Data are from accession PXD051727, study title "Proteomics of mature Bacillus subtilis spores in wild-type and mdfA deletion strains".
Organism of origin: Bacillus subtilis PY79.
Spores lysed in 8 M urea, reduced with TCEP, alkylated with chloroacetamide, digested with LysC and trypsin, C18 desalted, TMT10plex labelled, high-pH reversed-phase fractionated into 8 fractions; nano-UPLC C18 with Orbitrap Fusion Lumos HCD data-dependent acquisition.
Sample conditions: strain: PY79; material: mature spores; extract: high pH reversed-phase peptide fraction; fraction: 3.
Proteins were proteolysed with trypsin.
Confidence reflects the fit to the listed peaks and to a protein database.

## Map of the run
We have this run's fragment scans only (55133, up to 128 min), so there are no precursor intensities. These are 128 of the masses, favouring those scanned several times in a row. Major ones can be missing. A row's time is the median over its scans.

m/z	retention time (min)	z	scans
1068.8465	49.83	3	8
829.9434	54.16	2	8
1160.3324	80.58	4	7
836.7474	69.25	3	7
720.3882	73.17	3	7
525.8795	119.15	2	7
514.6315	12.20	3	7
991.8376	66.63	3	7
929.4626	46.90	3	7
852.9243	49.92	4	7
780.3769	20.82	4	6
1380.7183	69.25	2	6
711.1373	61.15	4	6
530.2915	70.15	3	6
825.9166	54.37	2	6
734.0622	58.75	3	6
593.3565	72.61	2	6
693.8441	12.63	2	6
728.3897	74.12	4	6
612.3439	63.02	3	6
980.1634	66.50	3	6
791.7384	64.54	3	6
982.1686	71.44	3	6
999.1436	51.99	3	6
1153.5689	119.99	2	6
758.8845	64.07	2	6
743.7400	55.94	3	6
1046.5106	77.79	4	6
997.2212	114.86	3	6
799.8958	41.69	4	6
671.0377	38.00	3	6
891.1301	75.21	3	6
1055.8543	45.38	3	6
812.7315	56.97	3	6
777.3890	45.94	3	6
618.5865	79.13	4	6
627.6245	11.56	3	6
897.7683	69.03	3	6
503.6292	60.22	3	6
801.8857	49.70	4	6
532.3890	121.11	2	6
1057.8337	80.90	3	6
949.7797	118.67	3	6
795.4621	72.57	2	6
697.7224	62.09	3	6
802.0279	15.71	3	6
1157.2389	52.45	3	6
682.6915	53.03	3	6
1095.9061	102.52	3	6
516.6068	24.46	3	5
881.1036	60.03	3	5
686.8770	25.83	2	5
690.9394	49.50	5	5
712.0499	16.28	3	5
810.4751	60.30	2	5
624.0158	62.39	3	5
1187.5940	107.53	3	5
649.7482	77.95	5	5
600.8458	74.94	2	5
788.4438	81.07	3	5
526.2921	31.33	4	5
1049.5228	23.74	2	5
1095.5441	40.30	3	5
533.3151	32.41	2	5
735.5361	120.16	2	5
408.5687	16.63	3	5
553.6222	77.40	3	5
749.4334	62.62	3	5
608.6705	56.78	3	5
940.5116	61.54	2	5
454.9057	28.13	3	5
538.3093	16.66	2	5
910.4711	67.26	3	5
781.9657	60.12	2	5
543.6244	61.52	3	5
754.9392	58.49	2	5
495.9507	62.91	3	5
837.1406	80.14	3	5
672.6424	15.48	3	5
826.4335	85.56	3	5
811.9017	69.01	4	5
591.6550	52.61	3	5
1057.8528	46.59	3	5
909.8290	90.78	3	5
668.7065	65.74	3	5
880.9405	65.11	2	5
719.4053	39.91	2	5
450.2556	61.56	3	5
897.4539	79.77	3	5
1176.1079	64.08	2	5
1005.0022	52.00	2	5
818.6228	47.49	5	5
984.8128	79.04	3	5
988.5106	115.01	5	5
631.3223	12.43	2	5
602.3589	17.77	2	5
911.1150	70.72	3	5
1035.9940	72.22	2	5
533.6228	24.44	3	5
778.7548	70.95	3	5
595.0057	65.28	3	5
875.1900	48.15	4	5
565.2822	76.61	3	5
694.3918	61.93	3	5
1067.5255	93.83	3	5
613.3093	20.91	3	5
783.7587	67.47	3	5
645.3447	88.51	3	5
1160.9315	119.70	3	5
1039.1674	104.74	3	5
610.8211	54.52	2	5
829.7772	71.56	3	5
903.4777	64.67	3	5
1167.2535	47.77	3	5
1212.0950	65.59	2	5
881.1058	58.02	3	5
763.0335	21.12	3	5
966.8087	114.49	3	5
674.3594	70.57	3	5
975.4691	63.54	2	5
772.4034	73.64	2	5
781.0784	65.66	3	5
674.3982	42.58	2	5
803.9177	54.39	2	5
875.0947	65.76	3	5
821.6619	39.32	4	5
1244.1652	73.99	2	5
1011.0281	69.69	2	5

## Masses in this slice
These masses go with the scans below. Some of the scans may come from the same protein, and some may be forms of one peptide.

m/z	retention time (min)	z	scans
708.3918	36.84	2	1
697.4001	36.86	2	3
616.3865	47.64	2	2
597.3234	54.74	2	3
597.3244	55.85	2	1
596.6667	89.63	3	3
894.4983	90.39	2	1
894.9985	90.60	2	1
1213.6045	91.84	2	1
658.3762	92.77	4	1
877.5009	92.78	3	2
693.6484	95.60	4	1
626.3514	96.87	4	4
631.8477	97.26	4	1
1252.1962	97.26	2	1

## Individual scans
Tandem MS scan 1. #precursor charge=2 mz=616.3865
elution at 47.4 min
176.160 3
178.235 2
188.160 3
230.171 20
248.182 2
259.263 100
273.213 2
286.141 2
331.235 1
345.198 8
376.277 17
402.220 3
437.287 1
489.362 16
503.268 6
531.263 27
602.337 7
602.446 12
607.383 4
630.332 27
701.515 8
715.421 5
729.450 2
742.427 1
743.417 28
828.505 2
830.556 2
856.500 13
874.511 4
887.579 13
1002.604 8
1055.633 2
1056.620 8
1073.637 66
What it could be:
* [+229.1629]-DGEVILK[+229.1629] [99%]
Explained peaks: {"tag ion": 230.171, "int GEV": 286.141, "b1": 345.198, "y1": 376.277, "b2": 402.220, "y2": 489.362, "a3": 503.268, "b3": 531.263, "a4": 602.337, "y3": 602.446, "p-H2O++": 607.383, "b4": 630.332, "y4": 701.515, "a5": 715.421, "b5": 743.417, "a6": 828.505, "y5": 830.556, "b6": 856.500, "y6": 887.579}

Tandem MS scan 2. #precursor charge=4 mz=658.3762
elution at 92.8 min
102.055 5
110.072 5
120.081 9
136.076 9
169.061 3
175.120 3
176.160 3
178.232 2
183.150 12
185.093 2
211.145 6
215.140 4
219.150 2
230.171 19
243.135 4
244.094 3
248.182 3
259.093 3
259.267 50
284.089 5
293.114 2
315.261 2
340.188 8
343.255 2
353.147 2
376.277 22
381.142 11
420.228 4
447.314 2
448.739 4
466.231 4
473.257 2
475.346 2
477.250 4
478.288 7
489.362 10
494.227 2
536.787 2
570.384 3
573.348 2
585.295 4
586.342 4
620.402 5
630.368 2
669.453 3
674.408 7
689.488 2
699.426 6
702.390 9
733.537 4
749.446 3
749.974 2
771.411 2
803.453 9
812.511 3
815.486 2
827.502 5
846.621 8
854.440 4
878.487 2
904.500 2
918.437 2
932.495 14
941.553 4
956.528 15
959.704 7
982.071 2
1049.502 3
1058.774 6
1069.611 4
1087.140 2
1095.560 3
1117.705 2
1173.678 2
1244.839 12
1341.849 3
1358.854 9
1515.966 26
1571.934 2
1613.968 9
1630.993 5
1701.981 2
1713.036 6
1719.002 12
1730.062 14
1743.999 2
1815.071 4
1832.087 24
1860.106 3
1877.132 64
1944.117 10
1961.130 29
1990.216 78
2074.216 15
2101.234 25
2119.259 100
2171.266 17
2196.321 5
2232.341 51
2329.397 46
What it could be:
* EGDPLEIFVDRDGEVILK[+229.1629]K[+229.1629] [99%]
Explained peaks: {"a1": 102.055, "imm. F": 120.081, "b2-H2O": 169.061, "int PL-CO": 183.150, "int PL": 211.145, "int LE-CO": 215.140, "tag ion": 230.171, "int LE": 243.135, "b3-H2O": 284.089, "int PLE": 340.188, "y1": 376.277, "b4-H2O": 381.142, "b5-H2O": 494.227, "y2": 733.537, "y9-NH3++": 749.974, "y17+++": 815.486, "y3": 846.621, "y4": 959.704, "y5": 1058.774, "y7": 1244.839, "y8-H2O": 1341.849, "y9": 1515.966, "y10-NH3": 1613.968, "y10": 1630.993, "y11-NH3": 1713.036, "y11": 1730.062, "y12-NH3": 1860.106, "y12": 1877.132, "y13": 1990.216, "y14-H2O": 2101.234, "y14": 2119.259, "y15": 2232.341, "y16": 2329.397}

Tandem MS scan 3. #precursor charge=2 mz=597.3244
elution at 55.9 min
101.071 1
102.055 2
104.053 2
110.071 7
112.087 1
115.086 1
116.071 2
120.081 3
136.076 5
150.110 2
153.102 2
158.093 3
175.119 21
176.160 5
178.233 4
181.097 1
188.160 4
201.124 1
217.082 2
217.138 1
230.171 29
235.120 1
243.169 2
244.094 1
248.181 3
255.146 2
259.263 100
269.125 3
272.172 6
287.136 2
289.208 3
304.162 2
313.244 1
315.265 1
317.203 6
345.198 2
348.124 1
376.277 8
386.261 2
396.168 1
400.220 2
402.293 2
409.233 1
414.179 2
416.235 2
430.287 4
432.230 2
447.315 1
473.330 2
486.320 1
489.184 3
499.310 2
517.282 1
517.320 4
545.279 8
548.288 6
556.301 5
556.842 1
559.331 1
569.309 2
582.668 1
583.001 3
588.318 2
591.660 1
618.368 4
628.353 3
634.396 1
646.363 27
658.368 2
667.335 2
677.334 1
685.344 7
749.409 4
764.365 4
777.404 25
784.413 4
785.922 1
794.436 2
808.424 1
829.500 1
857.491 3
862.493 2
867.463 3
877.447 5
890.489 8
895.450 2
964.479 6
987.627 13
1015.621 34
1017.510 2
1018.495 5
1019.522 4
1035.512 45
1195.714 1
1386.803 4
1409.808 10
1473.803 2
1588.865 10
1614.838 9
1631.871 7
What it could be:
* [+229.1629]-SISEMLER [99%]
Explained peaks: {"imm. E": 102.055, "imm. M": 104.053, "imm. R-NH3": 112.087, "y1-NH3": 158.093, "y1": 175.119, "tag ion": 230.171, "y2-NH3": 287.136, "a1": 289.208, "y2": 304.162, "b1": 317.203, "int SEM": 348.124, "y3-NH3": 400.220, "a2": 402.293, "b2": 430.287, "b3-H2O": 499.310, "b3": 517.320, "y4": 548.288, "p-H2O++": 588.318, "a4": 618.368, "b4-H2O": 628.353, "b4": 646.363, "y5": 677.334, "a5": 749.409, "y6": 764.365, "b5": 777.404, "a6": 862.493, "y7": 877.447, "b6": 890.489, "b7": 1019.522}

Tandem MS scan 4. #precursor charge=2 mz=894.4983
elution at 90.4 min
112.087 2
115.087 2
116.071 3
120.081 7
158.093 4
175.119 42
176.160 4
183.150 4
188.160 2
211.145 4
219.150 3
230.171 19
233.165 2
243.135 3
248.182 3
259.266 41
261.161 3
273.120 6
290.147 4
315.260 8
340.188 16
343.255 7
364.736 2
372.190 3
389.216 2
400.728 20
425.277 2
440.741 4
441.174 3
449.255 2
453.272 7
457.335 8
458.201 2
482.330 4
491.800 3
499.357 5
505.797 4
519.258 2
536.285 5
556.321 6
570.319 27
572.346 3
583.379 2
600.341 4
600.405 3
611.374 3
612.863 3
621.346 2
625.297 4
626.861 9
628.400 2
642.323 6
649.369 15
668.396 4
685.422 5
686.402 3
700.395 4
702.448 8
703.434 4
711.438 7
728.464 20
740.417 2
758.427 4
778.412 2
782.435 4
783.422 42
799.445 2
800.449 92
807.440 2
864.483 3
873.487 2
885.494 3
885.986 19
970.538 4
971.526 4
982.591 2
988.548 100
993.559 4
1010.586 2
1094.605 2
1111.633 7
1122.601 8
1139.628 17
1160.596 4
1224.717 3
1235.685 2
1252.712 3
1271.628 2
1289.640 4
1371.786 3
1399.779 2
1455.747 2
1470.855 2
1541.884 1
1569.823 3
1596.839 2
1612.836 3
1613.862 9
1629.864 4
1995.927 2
What it could be:
* [+229.1629]-IREGDPLEIFVDR [99%]
Explained peaks: {"imm. R-NH3": 112.087, "imm. F": 120.081, "y1-NH3": 158.093, "y1": 175.119, "int PL-CO": 183.150, "int PL": 211.145, "tag ion": 230.171, "int IF-CO": 233.165, "int LE": 243.135, "int IF": 261.161, "y2-NH3": 273.120, "y2": 290.147, "a1": 315.260, "int PLE": 340.188, "b1": 343.255, "y3-NH3": 372.190, "y3": 389.216, "b6-NH3++": 440.741, "b6++": 449.255, "int PLEI": 453.272, "int REGD": 458.201, "b2-NH3": 482.330, "b2": 499.357, "b7++": 505.797, "y4-NH3": 519.258, "y4": 536.285, "b8++": 570.319, "int PLEIF": 600.341, "a3": 600.405, "b3-NH3": 611.374, "b9++": 626.861, "b3": 628.400, "y5": 649.369, "b4-NH3": 668.396, "b4": 685.422, "b10++": 700.395, "y6": 778.412, "b5-H2O": 782.435, "b5-NH3": 783.422, "b5": 800.449, "b12++": 807.440, "y7-H2O": 873.487, "p-H2O++": 885.494, "p-NH3++": 885.986, "y8-H2O": 970.538, "y8-NH3": 971.526, "a7": 982.591, "y8": 988.548, "b7-NH3": 993.559, "b7": 1010.586, "a8": 1111.633, "b8-NH3": 1122.601, "b8": 1139.628, "y10": 1160.596, "a9": 1224.717, "b9-NH3": 1235.685, "b9": 1252.712, "y11-H2O": 1271.628, "y11": 1289.640, "a10": 1371.786, "b10": 1399.779, "b12-NH3": 1596.839}

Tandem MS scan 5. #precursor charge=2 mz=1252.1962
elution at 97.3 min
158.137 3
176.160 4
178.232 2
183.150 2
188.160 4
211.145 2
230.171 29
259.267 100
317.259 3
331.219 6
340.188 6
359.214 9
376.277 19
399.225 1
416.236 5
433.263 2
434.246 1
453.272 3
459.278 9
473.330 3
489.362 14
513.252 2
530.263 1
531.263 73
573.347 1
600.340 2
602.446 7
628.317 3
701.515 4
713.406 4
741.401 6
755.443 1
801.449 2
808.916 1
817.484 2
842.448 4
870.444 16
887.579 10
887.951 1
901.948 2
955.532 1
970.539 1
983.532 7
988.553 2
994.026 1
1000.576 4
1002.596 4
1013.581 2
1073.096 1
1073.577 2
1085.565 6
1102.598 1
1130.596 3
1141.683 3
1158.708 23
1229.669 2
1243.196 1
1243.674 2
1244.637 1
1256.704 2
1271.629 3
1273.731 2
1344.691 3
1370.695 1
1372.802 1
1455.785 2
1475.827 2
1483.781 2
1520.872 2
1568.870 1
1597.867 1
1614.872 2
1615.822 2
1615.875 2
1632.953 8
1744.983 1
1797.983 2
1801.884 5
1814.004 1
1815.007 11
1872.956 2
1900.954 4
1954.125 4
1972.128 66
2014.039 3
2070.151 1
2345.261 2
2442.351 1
What it could be:
* [+229.1629]-EGDPLEIFVDRDGEVILK[+229.1629] picked at isotope +1 [99%]
Explained peaks: {"int PL-CO": 183.150, "int PL": 211.145, "tag ion": 230.171, "a1": 331.219, "int PLE": 340.188, "b1": 359.214, "y1": 376.277, "int GEVI": 399.225, "b2": 416.236, "int PLEI": 453.272, "y2": 489.362, "b3-H2O": 513.252, "b3": 531.263, "int PLEIF": 600.340, "y3": 602.446, "b4": 628.317, "y4": 701.515, "a5": 713.406, "b5": 741.401, "a6": 842.448, "b6": 870.444, "y6": 887.579, "a7": 955.532, "b7": 983.532, "a8": 1102.598, "b8": 1130.596, "y8-NH3": 1141.683, "y8": 1158.708, "b9": 1229.669, "p-NH3++": 1243.196, "y9-NH3": 1256.704, "y9": 1273.731, "b10": 1344.691, "y10": 1372.802, "b12": 1615.822, "y12": 1632.953, "y13-NH3": 1744.983, "b14": 1801.884, "a15": 1872.956, "b15": 1900.954, "y15-H2O": 1954.125, "y15": 1972.128, "b16": 2014.039, "y16-NH3": 2070.151}

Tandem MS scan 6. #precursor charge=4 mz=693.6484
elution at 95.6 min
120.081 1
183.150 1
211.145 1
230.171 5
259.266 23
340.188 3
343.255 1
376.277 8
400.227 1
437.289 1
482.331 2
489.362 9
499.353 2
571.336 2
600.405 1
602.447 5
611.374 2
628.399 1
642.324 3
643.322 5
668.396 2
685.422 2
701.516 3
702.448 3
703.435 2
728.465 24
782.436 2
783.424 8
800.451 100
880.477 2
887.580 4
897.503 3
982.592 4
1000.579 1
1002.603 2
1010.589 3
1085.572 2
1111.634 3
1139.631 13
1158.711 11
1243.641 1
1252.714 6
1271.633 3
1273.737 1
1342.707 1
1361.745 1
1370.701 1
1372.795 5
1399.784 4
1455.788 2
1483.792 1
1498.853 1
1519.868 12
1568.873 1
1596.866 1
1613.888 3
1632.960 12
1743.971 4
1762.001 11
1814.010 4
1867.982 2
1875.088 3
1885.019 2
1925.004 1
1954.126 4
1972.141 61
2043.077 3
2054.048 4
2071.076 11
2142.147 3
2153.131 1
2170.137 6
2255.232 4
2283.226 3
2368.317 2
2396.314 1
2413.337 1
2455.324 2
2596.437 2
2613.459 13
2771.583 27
Against scan 4, the neutral mass is about 983.58 Da heavier. Shared peaks include scan 4's b2, b3, b4, b5, b7, b8, b9 and b10. Moved by the same mass: that scan's y1 to 1158.711 (y8 here), y2 to 1273.737 (y9 here), y3 to 1372.795 (y10 here), y4 to 1519.868 (y11 here), y5 to 1632.960 (y12 here).
What it could be:
* [+229.1629]-IREGDPLEIFVDRDGEVILK[+229.1629] [99%]
Explained peaks: {"imm. F": 120.081, "int PL-CO": 183.150, "int PL": 211.145, "tag ion": 230.171, "int PLE": 340.188, "b1": 343.255, "y1": 376.277, "b2-NH3": 482.331, "y2": 489.362, "b2": 499.353, "a3": 600.405, "y3": 602.447, "b3-NH3": 611.374, "b3": 628.399, "b4-NH3": 668.396, "b4": 685.422, "y4": 701.516, "b5-H2O": 782.436, "b5-NH3": 783.424, "b5": 800.451, "b6-NH3": 880.477, "y6": 887.580, "b6": 897.503, "a7": 982.592, "y7": 1002.603, "b7": 1010.589, "b17++": 1085.572, "a8": 1111.634, "b8": 1139.631, "y8": 1158.711, "b9": 1252.714, "y9": 1273.737, "y10": 1372.795, "b10": 1399.784, "b11": 1498.853, "y11": 1519.868, "b12-NH3": 1596.866, "b12": 1613.888, "y12": 1632.960, "y13": 1762.001, "b14-NH3": 1867.982, "y14": 1875.088, "b14": 1885.019, "b15-NH3": 1925.004, "y15-H2O": 1954.126, "y15": 1972.141, "a16": 2043.077, "b16-NH3": 2054.048, "b16": 2071.076, "a17": 2142.147, "b17-NH3": 2153.131, "b17": 2170.137, "y18-H2O": 2255.232, "b18": 2283.226, "a19": 2368.317, "b19": 2396.314, "p": 2771.583}

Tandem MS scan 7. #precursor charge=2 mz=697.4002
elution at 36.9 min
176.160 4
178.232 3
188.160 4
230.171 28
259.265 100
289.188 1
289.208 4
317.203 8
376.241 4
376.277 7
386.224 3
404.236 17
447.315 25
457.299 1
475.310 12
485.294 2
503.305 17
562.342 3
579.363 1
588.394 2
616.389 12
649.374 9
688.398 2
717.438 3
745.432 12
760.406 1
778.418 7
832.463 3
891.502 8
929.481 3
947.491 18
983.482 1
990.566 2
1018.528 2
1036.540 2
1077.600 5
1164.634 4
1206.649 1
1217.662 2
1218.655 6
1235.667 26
What it could be:
* [+229.1629]-SSVLESDAK[+229.1629] [99%]
Explained peaks: {"tag ion": 230.171, "a1": 289.208, "b1": 317.203, "a2": 376.241, "y1": 376.277, "b2-H2O": 386.224, "b2": 404.236, "y2": 447.315, "a3": 475.310, "b3-H2O": 485.294, "b3": 503.305, "y3": 562.342, "a4": 588.394, "b4": 616.389, "y4": 649.374, "p-H2O++": 688.398, "a5": 717.438, "b5": 745.432, "y5-H2O": 760.406, "y5": 778.418, "b6": 832.463, "y6": 891.502, "b7-H2O": 929.481, "b7": 947.491, "y7": 990.566, "b8": 1018.528, "y8": 1077.600}

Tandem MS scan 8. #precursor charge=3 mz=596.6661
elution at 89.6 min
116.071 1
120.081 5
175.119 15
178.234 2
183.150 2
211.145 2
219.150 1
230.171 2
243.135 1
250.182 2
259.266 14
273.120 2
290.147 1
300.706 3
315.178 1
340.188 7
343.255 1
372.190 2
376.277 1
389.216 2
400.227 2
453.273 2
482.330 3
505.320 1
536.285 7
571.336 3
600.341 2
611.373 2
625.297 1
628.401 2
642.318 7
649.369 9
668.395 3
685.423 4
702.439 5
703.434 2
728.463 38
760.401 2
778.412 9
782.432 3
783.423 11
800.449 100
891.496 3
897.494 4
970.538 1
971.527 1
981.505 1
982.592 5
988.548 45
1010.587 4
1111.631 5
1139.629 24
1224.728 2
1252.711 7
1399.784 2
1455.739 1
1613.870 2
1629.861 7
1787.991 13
The same neutral mass as scan 4, in a different charge state. The peaks in common include scan 4's b10, y1, y2, y3, y4, y5, y6 and y8.
What it could be:
* [+229.1629]-IREGDPLEIFVDR [99%]
Explained peaks: {"imm. F": 120.081, "y1": 175.119, "int PL-CO": 183.150, "int PL": 211.145, "tag ion": 230.171, "int LE": 243.135, "b2++": 250.182, "y2-NH3": 273.120, "y2": 290.147, "int PLE": 340.188, "b1": 343.255, "y3-NH3": 372.190, "y3": 389.216, "int PLEI": 453.273, "b2-NH3": 482.330, "y4": 536.285, "int PLEIF": 600.341, "b3-NH3": 611.373, "b3": 628.401, "y5": 649.369, "b4-NH3": 668.395, "b4": 685.423, "y6-H2O": 760.401, "y6": 778.412, "b5-H2O": 782.432, "b5-NH3": 783.423, "b5": 800.449, "y7": 891.496, "b6": 897.494, "y8-H2O": 970.538, "y8-NH3": 971.527, "a7": 982.592, "y8": 988.548, "b7": 1010.587, "a8": 1111.631, "b8": 1139.629, "b9": 1252.711, "b10": 1399.784, "b12": 1613.870, "p": 1787.991}

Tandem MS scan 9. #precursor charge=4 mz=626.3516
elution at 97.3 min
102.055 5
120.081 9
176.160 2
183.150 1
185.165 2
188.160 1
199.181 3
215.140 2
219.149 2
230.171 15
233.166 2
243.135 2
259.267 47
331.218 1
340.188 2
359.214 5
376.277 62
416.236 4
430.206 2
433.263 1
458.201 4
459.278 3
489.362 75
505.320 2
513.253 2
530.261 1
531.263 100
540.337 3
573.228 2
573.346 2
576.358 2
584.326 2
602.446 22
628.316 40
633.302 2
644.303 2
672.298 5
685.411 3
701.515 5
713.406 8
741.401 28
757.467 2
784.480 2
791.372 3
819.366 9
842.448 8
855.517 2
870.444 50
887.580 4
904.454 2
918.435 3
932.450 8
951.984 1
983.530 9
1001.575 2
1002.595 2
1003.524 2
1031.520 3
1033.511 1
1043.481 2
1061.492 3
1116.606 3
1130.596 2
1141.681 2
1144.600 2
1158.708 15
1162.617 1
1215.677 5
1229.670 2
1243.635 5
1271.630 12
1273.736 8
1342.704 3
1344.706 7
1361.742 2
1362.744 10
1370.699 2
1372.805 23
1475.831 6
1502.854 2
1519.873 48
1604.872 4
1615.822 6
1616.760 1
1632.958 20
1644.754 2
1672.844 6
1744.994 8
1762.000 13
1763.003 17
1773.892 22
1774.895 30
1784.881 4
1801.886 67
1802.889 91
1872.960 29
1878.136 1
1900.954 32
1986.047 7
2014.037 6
Against scan 6, this peptide measures about 269.19 Da lighter. Recurring here: that scan's y4, y6, y8, y9, y10, y11, y12 and y13. Shifted by that mass: that scan's b3 to 359.214 (b1 here), b4 to 416.236 (b2 here), b5 to 531.263 (b3 here), b6 to 628.316 (b4 here), b7 to 741.401 (b5 here).
What it could be:
* [+229.1629]-EGDPLEIFVDRDGEVILK[+229.1629] [99%]
Explained peaks: {"imm. E": 102.055, "imm. F": 120.081, "int LE-CO": 215.140, "tag ion": 230.171, "int LE": 243.135, "a1": 331.218, "int PLE": 340.188, "b1": 359.214, "y1": 376.277, "b2": 416.236, "int RDGE": 458.201, "y2": 489.362, "b3-H2O": 513.253, "b3": 531.263, "y3": 602.446, "b4": 628.316, "y4": 701.515, "a5": 713.406, "b5": 741.401, "a6": 842.448, "b6": 870.444, "y6": 887.580, "b7": 983.530, "b8": 1130.596, "y8-NH3": 1141.681, "y8": 1158.708, "b9": 1229.670, "y9": 1273.736, "b10": 1344.706, "y10": 1372.805, "y11-NH3": 1502.854, "y11": 1519.873, "b12": 1615.822, "y12": 1632.958, "b13": 1672.844, "y13": 1762.000, "y13 isotope": 1763.003, "a14": 1773.892, "a14 isotope": 1774.895, "b14": 1801.886, "b14 isotope": 1802.889, "a15": 1872.960, "b15": 1900.954, "a16": 1986.047, "b16": 2014.037}

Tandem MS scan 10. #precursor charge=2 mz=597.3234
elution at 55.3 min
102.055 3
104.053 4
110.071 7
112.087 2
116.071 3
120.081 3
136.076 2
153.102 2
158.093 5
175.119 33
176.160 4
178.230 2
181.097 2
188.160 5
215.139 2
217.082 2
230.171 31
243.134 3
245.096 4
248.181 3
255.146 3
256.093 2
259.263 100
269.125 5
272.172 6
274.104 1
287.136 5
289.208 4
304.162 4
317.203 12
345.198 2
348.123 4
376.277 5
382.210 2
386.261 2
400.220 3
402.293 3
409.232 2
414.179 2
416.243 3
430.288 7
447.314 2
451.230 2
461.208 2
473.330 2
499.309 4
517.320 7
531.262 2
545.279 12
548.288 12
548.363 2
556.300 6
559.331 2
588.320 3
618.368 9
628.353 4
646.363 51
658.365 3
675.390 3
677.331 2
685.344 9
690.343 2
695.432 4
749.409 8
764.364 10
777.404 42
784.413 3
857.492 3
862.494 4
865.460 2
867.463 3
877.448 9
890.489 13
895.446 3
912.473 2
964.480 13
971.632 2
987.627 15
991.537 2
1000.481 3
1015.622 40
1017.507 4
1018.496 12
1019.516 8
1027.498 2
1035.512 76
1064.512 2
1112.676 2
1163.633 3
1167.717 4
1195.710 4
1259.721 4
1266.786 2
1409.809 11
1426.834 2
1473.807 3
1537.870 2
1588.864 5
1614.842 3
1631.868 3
The same precursor as scan 3. Shared peaks include that scan's b5, b6, y1, y2, y4, y5, y6 and y7.
What it could be:
* [+229.1629]-SISEMLER [99%]
Explained peaks: {"imm. E": 102.055, "imm. M": 104.053, "imm. R-NH3": 112.087, "y1-NH3": 158.093, "y1": 175.119, "tag ion": 230.171, "y2-NH3": 287.136, "a1": 289.208, "y2": 304.162, "b1": 317.203, "int SEM": 348.123, "y3-NH3": 400.220, "a2": 402.293, "b2": 430.288, "int ISEM": 461.208, "b3-H2O": 499.309, "b3": 517.320, "y4-NH3": 531.262, "y4": 548.288, "p-H2O++": 588.320, "a4": 618.368, "b4-H2O": 628.353, "b4": 646.363, "y5": 677.331, "a5": 749.409, "y6": 764.364, "b5": 777.404, "a6": 862.494, "y7": 877.448, "b6": 890.489}

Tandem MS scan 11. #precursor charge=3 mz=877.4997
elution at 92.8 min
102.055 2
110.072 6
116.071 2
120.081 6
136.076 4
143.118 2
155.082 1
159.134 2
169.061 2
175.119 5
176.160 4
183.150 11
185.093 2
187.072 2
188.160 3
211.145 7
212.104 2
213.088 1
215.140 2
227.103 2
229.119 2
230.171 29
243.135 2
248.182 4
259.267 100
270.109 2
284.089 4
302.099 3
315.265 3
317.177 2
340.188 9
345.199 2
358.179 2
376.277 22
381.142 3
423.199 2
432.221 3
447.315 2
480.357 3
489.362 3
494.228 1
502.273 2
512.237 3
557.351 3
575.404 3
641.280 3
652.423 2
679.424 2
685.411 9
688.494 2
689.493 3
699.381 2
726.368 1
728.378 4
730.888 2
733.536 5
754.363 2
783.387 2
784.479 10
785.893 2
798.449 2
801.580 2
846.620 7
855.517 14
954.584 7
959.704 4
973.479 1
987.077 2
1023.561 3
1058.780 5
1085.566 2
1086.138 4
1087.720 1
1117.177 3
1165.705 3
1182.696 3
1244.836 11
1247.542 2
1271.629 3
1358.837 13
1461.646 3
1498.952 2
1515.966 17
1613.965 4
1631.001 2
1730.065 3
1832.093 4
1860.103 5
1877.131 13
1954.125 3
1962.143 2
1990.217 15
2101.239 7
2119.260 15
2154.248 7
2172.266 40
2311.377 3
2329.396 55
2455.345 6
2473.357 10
The same neutral mass as scan 2, in a different charge state and at about the same time. The peaks in common include that scan's y7, y9, y10, y11, y12, y13, y14 and y16.
What it could be:
* EGDPLEIFVDRDGEVILK[+229.1629]K[+229.1629] [99%]
Explained peaks: {"a1": 102.055, "imm. F": 120.081, "b2-H2O": 169.061, "b2": 187.072, "tag ion": 230.171, "int GDP": 270.109, "b3-H2O": 284.089, "b3": 302.099, "int PLE": 340.188, "y1": 376.277, "b4-H2O": 381.142, "y4++": 480.357, "b5-H2O": 494.228, "b5": 512.237, "b6": 641.280, "a7": 726.368, "y2": 733.536, "b7": 754.363, "y3": 846.620, "y4": 959.704, "y5": 1058.780, "y7": 1244.836, "b11": 1271.629, "y9-NH3": 1498.952, "y9": 1515.966, "y10-NH3": 1613.965, "y10": 1631.001, "y11": 1730.065, "y12-NH3": 1860.103, "y12": 1877.131, "y13": 1990.217, "y14-H2O": 2101.239, "y14": 2119.260, "y16-H2O": 2311.377, "y16": 2329.396}

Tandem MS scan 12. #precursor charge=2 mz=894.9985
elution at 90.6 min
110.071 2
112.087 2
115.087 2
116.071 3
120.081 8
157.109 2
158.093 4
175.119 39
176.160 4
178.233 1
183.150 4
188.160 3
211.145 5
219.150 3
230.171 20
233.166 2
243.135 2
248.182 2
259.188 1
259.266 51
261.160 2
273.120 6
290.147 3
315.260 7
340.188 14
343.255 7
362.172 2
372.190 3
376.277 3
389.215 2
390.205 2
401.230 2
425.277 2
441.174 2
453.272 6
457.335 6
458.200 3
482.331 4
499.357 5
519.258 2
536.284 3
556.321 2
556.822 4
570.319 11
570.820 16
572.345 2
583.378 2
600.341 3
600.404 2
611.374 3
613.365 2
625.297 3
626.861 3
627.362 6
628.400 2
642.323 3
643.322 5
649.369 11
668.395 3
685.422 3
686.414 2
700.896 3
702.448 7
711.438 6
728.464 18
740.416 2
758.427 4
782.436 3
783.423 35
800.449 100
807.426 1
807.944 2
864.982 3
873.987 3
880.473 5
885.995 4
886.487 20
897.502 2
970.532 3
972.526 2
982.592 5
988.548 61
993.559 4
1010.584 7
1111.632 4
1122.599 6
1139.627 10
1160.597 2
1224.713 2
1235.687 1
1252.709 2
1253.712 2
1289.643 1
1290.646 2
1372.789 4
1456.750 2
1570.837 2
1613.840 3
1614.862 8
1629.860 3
What it could be:
* [+229.1629]-IREGDPLEIFVDR picked at isotope +1 [99%]
Explained peaks: {"imm. R-NH3": 112.087, "imm. F": 120.081, "y1-H2O": 157.109, "y1-NH3": 158.093, "y1": 175.119, "int PL-CO": 183.150, "int PL": 211.145, "tag ion": 230.171, "int IF-CO": 233.166, "int LE": 243.135, "int IF": 261.160, "y2-NH3": 273.120, "y2": 290.147, "a1": 315.260, "int PLE": 340.188, "b1": 343.255, "int FVD": 362.172, "y3-NH3": 372.190, "y3": 389.215, "int EIF": 390.205, "int PLEI": 453.272, "int REGD": 458.200, "b2-NH3": 482.331, "b2": 499.357, "y4-NH3": 519.258, "y4": 536.284, "b8++": 570.319, "b8++ isotope": 570.820, "int PLEIF": 600.341, "a3": 600.404, "b3-NH3": 611.374, "b9++": 626.861, "b9++ isotope": 627.362, "b3": 628.400, "y5": 649.369, "b4-NH3": 668.395, "b4": 685.422, "b5-H2O": 782.436, "b5-NH3": 783.423, "b5": 800.449, "b6-NH3": 880.473, "b6": 897.502, "y8-H2O": 970.532, "a7": 982.592, "y8": 988.548, "b7-NH3": 993.559, "b7": 1010.584, "a8": 1111.632, "b8-NH3": 1122.599, "b8": 1139.627, "y10": 1160.597, "a9": 1224.713, "b9-NH3": 1235.687, "b9": 1252.709, "b9 isotope": 1253.712, "y11": 1289.643, "y11 isotope": 1290.646}

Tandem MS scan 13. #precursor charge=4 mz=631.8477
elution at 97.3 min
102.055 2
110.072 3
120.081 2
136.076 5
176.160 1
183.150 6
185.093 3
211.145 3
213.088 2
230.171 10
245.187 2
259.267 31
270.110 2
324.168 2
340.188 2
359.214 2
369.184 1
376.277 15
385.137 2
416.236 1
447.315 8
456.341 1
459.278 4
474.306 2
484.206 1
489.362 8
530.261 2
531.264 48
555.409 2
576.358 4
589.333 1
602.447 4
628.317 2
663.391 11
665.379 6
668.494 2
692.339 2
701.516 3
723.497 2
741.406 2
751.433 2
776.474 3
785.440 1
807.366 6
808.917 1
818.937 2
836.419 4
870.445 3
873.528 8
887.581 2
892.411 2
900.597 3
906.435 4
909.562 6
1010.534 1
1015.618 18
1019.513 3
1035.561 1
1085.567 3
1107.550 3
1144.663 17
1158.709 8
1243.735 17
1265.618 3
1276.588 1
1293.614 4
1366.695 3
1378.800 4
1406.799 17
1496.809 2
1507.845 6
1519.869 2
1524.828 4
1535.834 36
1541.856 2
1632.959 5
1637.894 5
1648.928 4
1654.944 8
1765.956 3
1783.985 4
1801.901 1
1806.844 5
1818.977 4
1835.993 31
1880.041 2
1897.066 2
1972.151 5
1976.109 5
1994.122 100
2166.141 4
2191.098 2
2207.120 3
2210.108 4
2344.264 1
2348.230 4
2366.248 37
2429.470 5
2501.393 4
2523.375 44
Against scan 9, this peptide measures about 21.98 Da heavier. Recurring here: that scan's b5, b6, y1, y2, y3, y4, y6 and y8. Shifted by that mass: scan 9's y11 to 1541.856, y12 to 1654.944, y13 to 1783.985.
What it could be:
* [+229.1629]-EGDPLEIFVDRDGEVILK[+229.1629] plus a sodium ion in place of a proton (+21.982 Da), site not determined [90%]
Explained peaks: {"imm. E": 102.055, "imm. F": 120.081, "tag ion": 230.171, "y2++": 245.187, "int GDP": 270.110, "int PLE": 340.188, "b1": 359.214, "y1": 376.277, "b2": 416.236, "y2": 489.362, "b3": 531.264, "y3": 602.447, "b4": 628.317, "y15+++": 665.379, "y4": 701.516, "b5": 741.406, "b6": 870.445, "y6": 887.581, "y8": 1158.709, "y11-NH3": 1524.828, "y11": 1541.856, "y12": 1654.944, "y13": 1783.985, "b14-NH3": 1806.844, "y14-NH3": 1880.041, "y14": 1897.066, "y15-H2O": 1976.109, "y15": 1994.122}

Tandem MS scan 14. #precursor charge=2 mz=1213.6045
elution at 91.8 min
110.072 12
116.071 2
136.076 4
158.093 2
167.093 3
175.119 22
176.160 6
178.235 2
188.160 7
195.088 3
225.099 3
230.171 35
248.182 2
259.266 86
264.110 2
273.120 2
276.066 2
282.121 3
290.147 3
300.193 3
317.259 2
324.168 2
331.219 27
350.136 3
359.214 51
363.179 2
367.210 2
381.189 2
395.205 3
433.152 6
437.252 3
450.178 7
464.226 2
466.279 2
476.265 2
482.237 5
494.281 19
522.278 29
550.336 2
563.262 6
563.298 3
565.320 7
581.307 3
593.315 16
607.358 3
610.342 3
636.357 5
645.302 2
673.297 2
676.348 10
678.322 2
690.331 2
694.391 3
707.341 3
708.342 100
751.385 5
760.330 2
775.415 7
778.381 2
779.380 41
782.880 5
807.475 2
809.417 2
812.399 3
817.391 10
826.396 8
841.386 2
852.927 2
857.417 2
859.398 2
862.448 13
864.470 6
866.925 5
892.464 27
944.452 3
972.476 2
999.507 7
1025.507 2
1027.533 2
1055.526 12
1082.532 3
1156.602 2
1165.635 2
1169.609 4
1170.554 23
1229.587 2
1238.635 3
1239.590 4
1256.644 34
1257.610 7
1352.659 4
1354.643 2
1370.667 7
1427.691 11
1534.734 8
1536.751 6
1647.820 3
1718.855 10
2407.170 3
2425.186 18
What it could be:
* [+229.1629]-EYADALYDSLGHSVLIC[+57.0215]DR [90%]
Explained peaks: {"imm. H": 110.072, "imm. Y": 136.076, "y1-NH3": 158.093, "int GH-CO": 167.093, "y1": 175.119, "int GH": 195.088, "int HS": 225.099, "tag ion": 230.171, "int GHS-H2O": 264.110, "y2-NH3": 273.120, "int C[+57.0215]D": 276.066, "int GHS": 282.121, "y2": 290.147, "int SVL": 300.193, "int HSV": 324.168, "a1": 331.219, "int YAD": 350.136, "b1": 359.214, "int GHSV": 381.189, "int SLGH": 395.205, "y3-NH3": 433.152, "int HSVL": 437.252, "y3": 450.178, "a2": 494.281, "b2": 522.278, "y4": 563.262, "a3": 565.320, "b3": 593.315, "y5": 676.348, "b4-H2O": 690.331, "b4": 708.342, "a5": 751.385, "y6": 775.415, "b5": 779.380, "b12++": 782.880, "b13-H2O++": 817.391, "b13++": 826.396, "y7": 862.448, "a6": 864.470, "b14-H2O++": 866.925, "b6": 892.464, "y17-NH3++": 944.452, "y8": 999.507, "a7": 1027.533, "b7": 1055.526, "y10": 1169.609, "b8": 1170.554, "y11-H2O": 1238.635, "y11": 1256.644, "b10-H2O": 1352.659, "y12-NH3": 1354.643, "b10": 1370.667, "b11": 1427.691, "y13": 1534.734, "y14": 1647.820, "y15": 1718.855}

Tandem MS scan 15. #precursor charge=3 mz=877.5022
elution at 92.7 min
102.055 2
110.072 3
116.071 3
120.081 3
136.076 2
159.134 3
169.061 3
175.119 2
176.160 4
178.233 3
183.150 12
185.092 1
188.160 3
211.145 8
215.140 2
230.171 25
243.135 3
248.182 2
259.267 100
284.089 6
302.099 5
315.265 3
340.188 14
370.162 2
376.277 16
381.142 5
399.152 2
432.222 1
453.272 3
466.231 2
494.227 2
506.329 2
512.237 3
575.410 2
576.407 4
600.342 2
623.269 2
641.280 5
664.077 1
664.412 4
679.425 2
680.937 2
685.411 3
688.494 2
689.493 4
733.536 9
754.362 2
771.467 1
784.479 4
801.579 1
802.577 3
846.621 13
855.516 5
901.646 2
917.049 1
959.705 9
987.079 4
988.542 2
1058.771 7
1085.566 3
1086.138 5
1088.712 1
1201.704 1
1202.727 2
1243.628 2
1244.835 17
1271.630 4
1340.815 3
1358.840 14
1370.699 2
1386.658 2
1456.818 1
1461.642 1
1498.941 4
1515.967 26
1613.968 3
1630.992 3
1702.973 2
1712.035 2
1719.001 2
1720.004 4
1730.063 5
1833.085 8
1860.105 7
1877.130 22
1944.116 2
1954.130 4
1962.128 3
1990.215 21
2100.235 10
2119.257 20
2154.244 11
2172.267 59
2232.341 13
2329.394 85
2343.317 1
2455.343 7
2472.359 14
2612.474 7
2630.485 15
Same precursor as scan 11 and at about the same time. The peaks in common include scan 11's y7, y9, y10, y11, y12, y13, y14 and y16.
What it could be:
* EGDPLEIFVDRDGEVILK[+229.1629]K[+229.1629] [99%]
Explained peaks: {"a1": 102.055, "imm. F": 120.081, "b2-H2O": 169.061, "int PL-CO": 183.150, "int PL": 211.145, "int LE-CO": 215.140, "tag ion": 230.171, "int LE": 243.135, "b3-H2O": 284.089, "b3": 302.099, "int PLE": 340.188, "y1": 376.277, "b4-H2O": 381.142, "b4": 399.152, "int PLEI": 453.272, "b5-H2O": 494.227, "b5": 512.237, "int PLEIF": 600.342, "b6-H2O": 623.269, "b6": 641.280, "y2": 733.536, "b7": 754.362, "y3": 846.621, "y4": 959.705, "y5": 1058.771, "a11": 1243.628, "y7": 1244.835, "b11": 1271.630, "b12": 1386.658, "y9-NH3": 1498.941, "y9": 1515.967, "y10-NH3": 1613.968, "y10": 1630.992, "y11": 1730.063, "y12-NH3": 1860.105, "y12": 1877.130, "y13": 1990.215, "y14": 2119.257, "y15": 2232.341, "y16": 2329.394, "p": 2630.485}

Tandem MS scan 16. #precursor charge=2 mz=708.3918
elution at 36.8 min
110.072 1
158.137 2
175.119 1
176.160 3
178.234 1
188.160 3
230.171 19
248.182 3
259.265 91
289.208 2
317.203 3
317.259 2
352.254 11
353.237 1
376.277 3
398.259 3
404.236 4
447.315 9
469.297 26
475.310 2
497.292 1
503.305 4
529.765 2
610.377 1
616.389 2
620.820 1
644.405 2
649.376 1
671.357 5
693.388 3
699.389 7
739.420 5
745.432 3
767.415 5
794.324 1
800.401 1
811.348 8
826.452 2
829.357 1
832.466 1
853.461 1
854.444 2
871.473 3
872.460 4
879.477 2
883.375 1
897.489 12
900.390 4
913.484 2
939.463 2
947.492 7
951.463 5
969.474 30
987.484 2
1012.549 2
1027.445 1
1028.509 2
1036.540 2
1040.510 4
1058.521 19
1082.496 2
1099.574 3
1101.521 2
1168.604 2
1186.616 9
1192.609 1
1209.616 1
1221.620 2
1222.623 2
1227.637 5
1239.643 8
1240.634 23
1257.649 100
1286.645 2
Against scan 7, the neutral mass is about 21.98 Da heavier. Shared peaks include scan 7's b1, b2, b3, b4, b5, b6, y1 and y2. Shifted by that mass: scan 7's b7 to 969.474, b8 to 1040.510, y4 to 671.357, y5 to 800.401, y6 to 913.484.
What it could be:
* [+229.1629]-SSVLESDAK[+229.1629] with a sodium ion in place of a proton (+21.982 Da) (unlocalised) [90%]
Explained peaks: {"tag ion": 230.171, "a1": 289.208, "b1": 317.203, "y1": 376.277, "b2": 404.236, "y2": 447.315, "a3": 475.310, "b3": 503.305, "b4": 616.389, "y4": 671.357, "p-H2O++": 699.389, "b5": 745.432, "y5": 800.401, "b6": 832.466, "y6": 913.484, "b7-H2O": 951.463, "b7": 969.474, "y7": 1012.549, "b8": 1040.510}

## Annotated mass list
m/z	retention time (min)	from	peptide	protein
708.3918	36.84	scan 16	[+229.1629]-SSVLESDAK[+229.1629] and a sodium ion in place of a proton (+21.982 Da), position not fixed by the fragments	spoVT
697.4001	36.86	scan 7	[+229.1629]-SSVLESDAK[+229.1629]	spoVT
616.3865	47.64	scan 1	[+229.1629]-DGEVILK[+229.1629]	spoVT
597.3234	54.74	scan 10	[+229.1629]-SISEMLER	spoVT
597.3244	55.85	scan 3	[+229.1629]-SISEMLER	spoVT
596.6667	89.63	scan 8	[+229.1629]-IREGDPLEIFVDR	spoVT
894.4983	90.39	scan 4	[+229.1629]-IREGDPLEIFVDR	spoVT
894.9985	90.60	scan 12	[+229.1629]-IREGDPLEIFVDR picked at isotope +1	spoVT
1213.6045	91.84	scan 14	[+229.1629]-EYADALYDSLGHSVLIC[+57.0215]DR	spoVT
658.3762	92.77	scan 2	EGDPLEIFVDRDGEVILK[+229.1629]K[+229.1629]	spoVT
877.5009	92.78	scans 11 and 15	EGDPLEIFVDRDGEVILK[+229.1629]K[+229.1629]	spoVT
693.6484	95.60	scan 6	[+229.1629]-IREGDPLEIFVDRDGEVILK[+229.1629]	spoVT
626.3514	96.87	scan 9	[+229.1629]-EGDPLEIFVDRDGEVILK[+229.1629]	spoVT
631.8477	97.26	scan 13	[+229.1629]-EGDPLEIFVDRDGEVILK[+229.1629] + a sodium ion in place of a proton (+21.982 Da) (site open)	spoVT
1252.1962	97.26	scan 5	[+229.1629]-EGDPLEIFVDRDGEVILK[+229.1629] picked at isotope +1	spoVT

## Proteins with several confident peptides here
- Scans 1, 2, 3, 4, 5, 6, 7, 8, 9, 10, 11, 12, 13, 14, 15 and 16: 8 peptides of Stage V sporulation protein T (spoVT, P37554). These scans cover residues 28-48, 61-79, 97-104 and 110-118 of its 178 residues.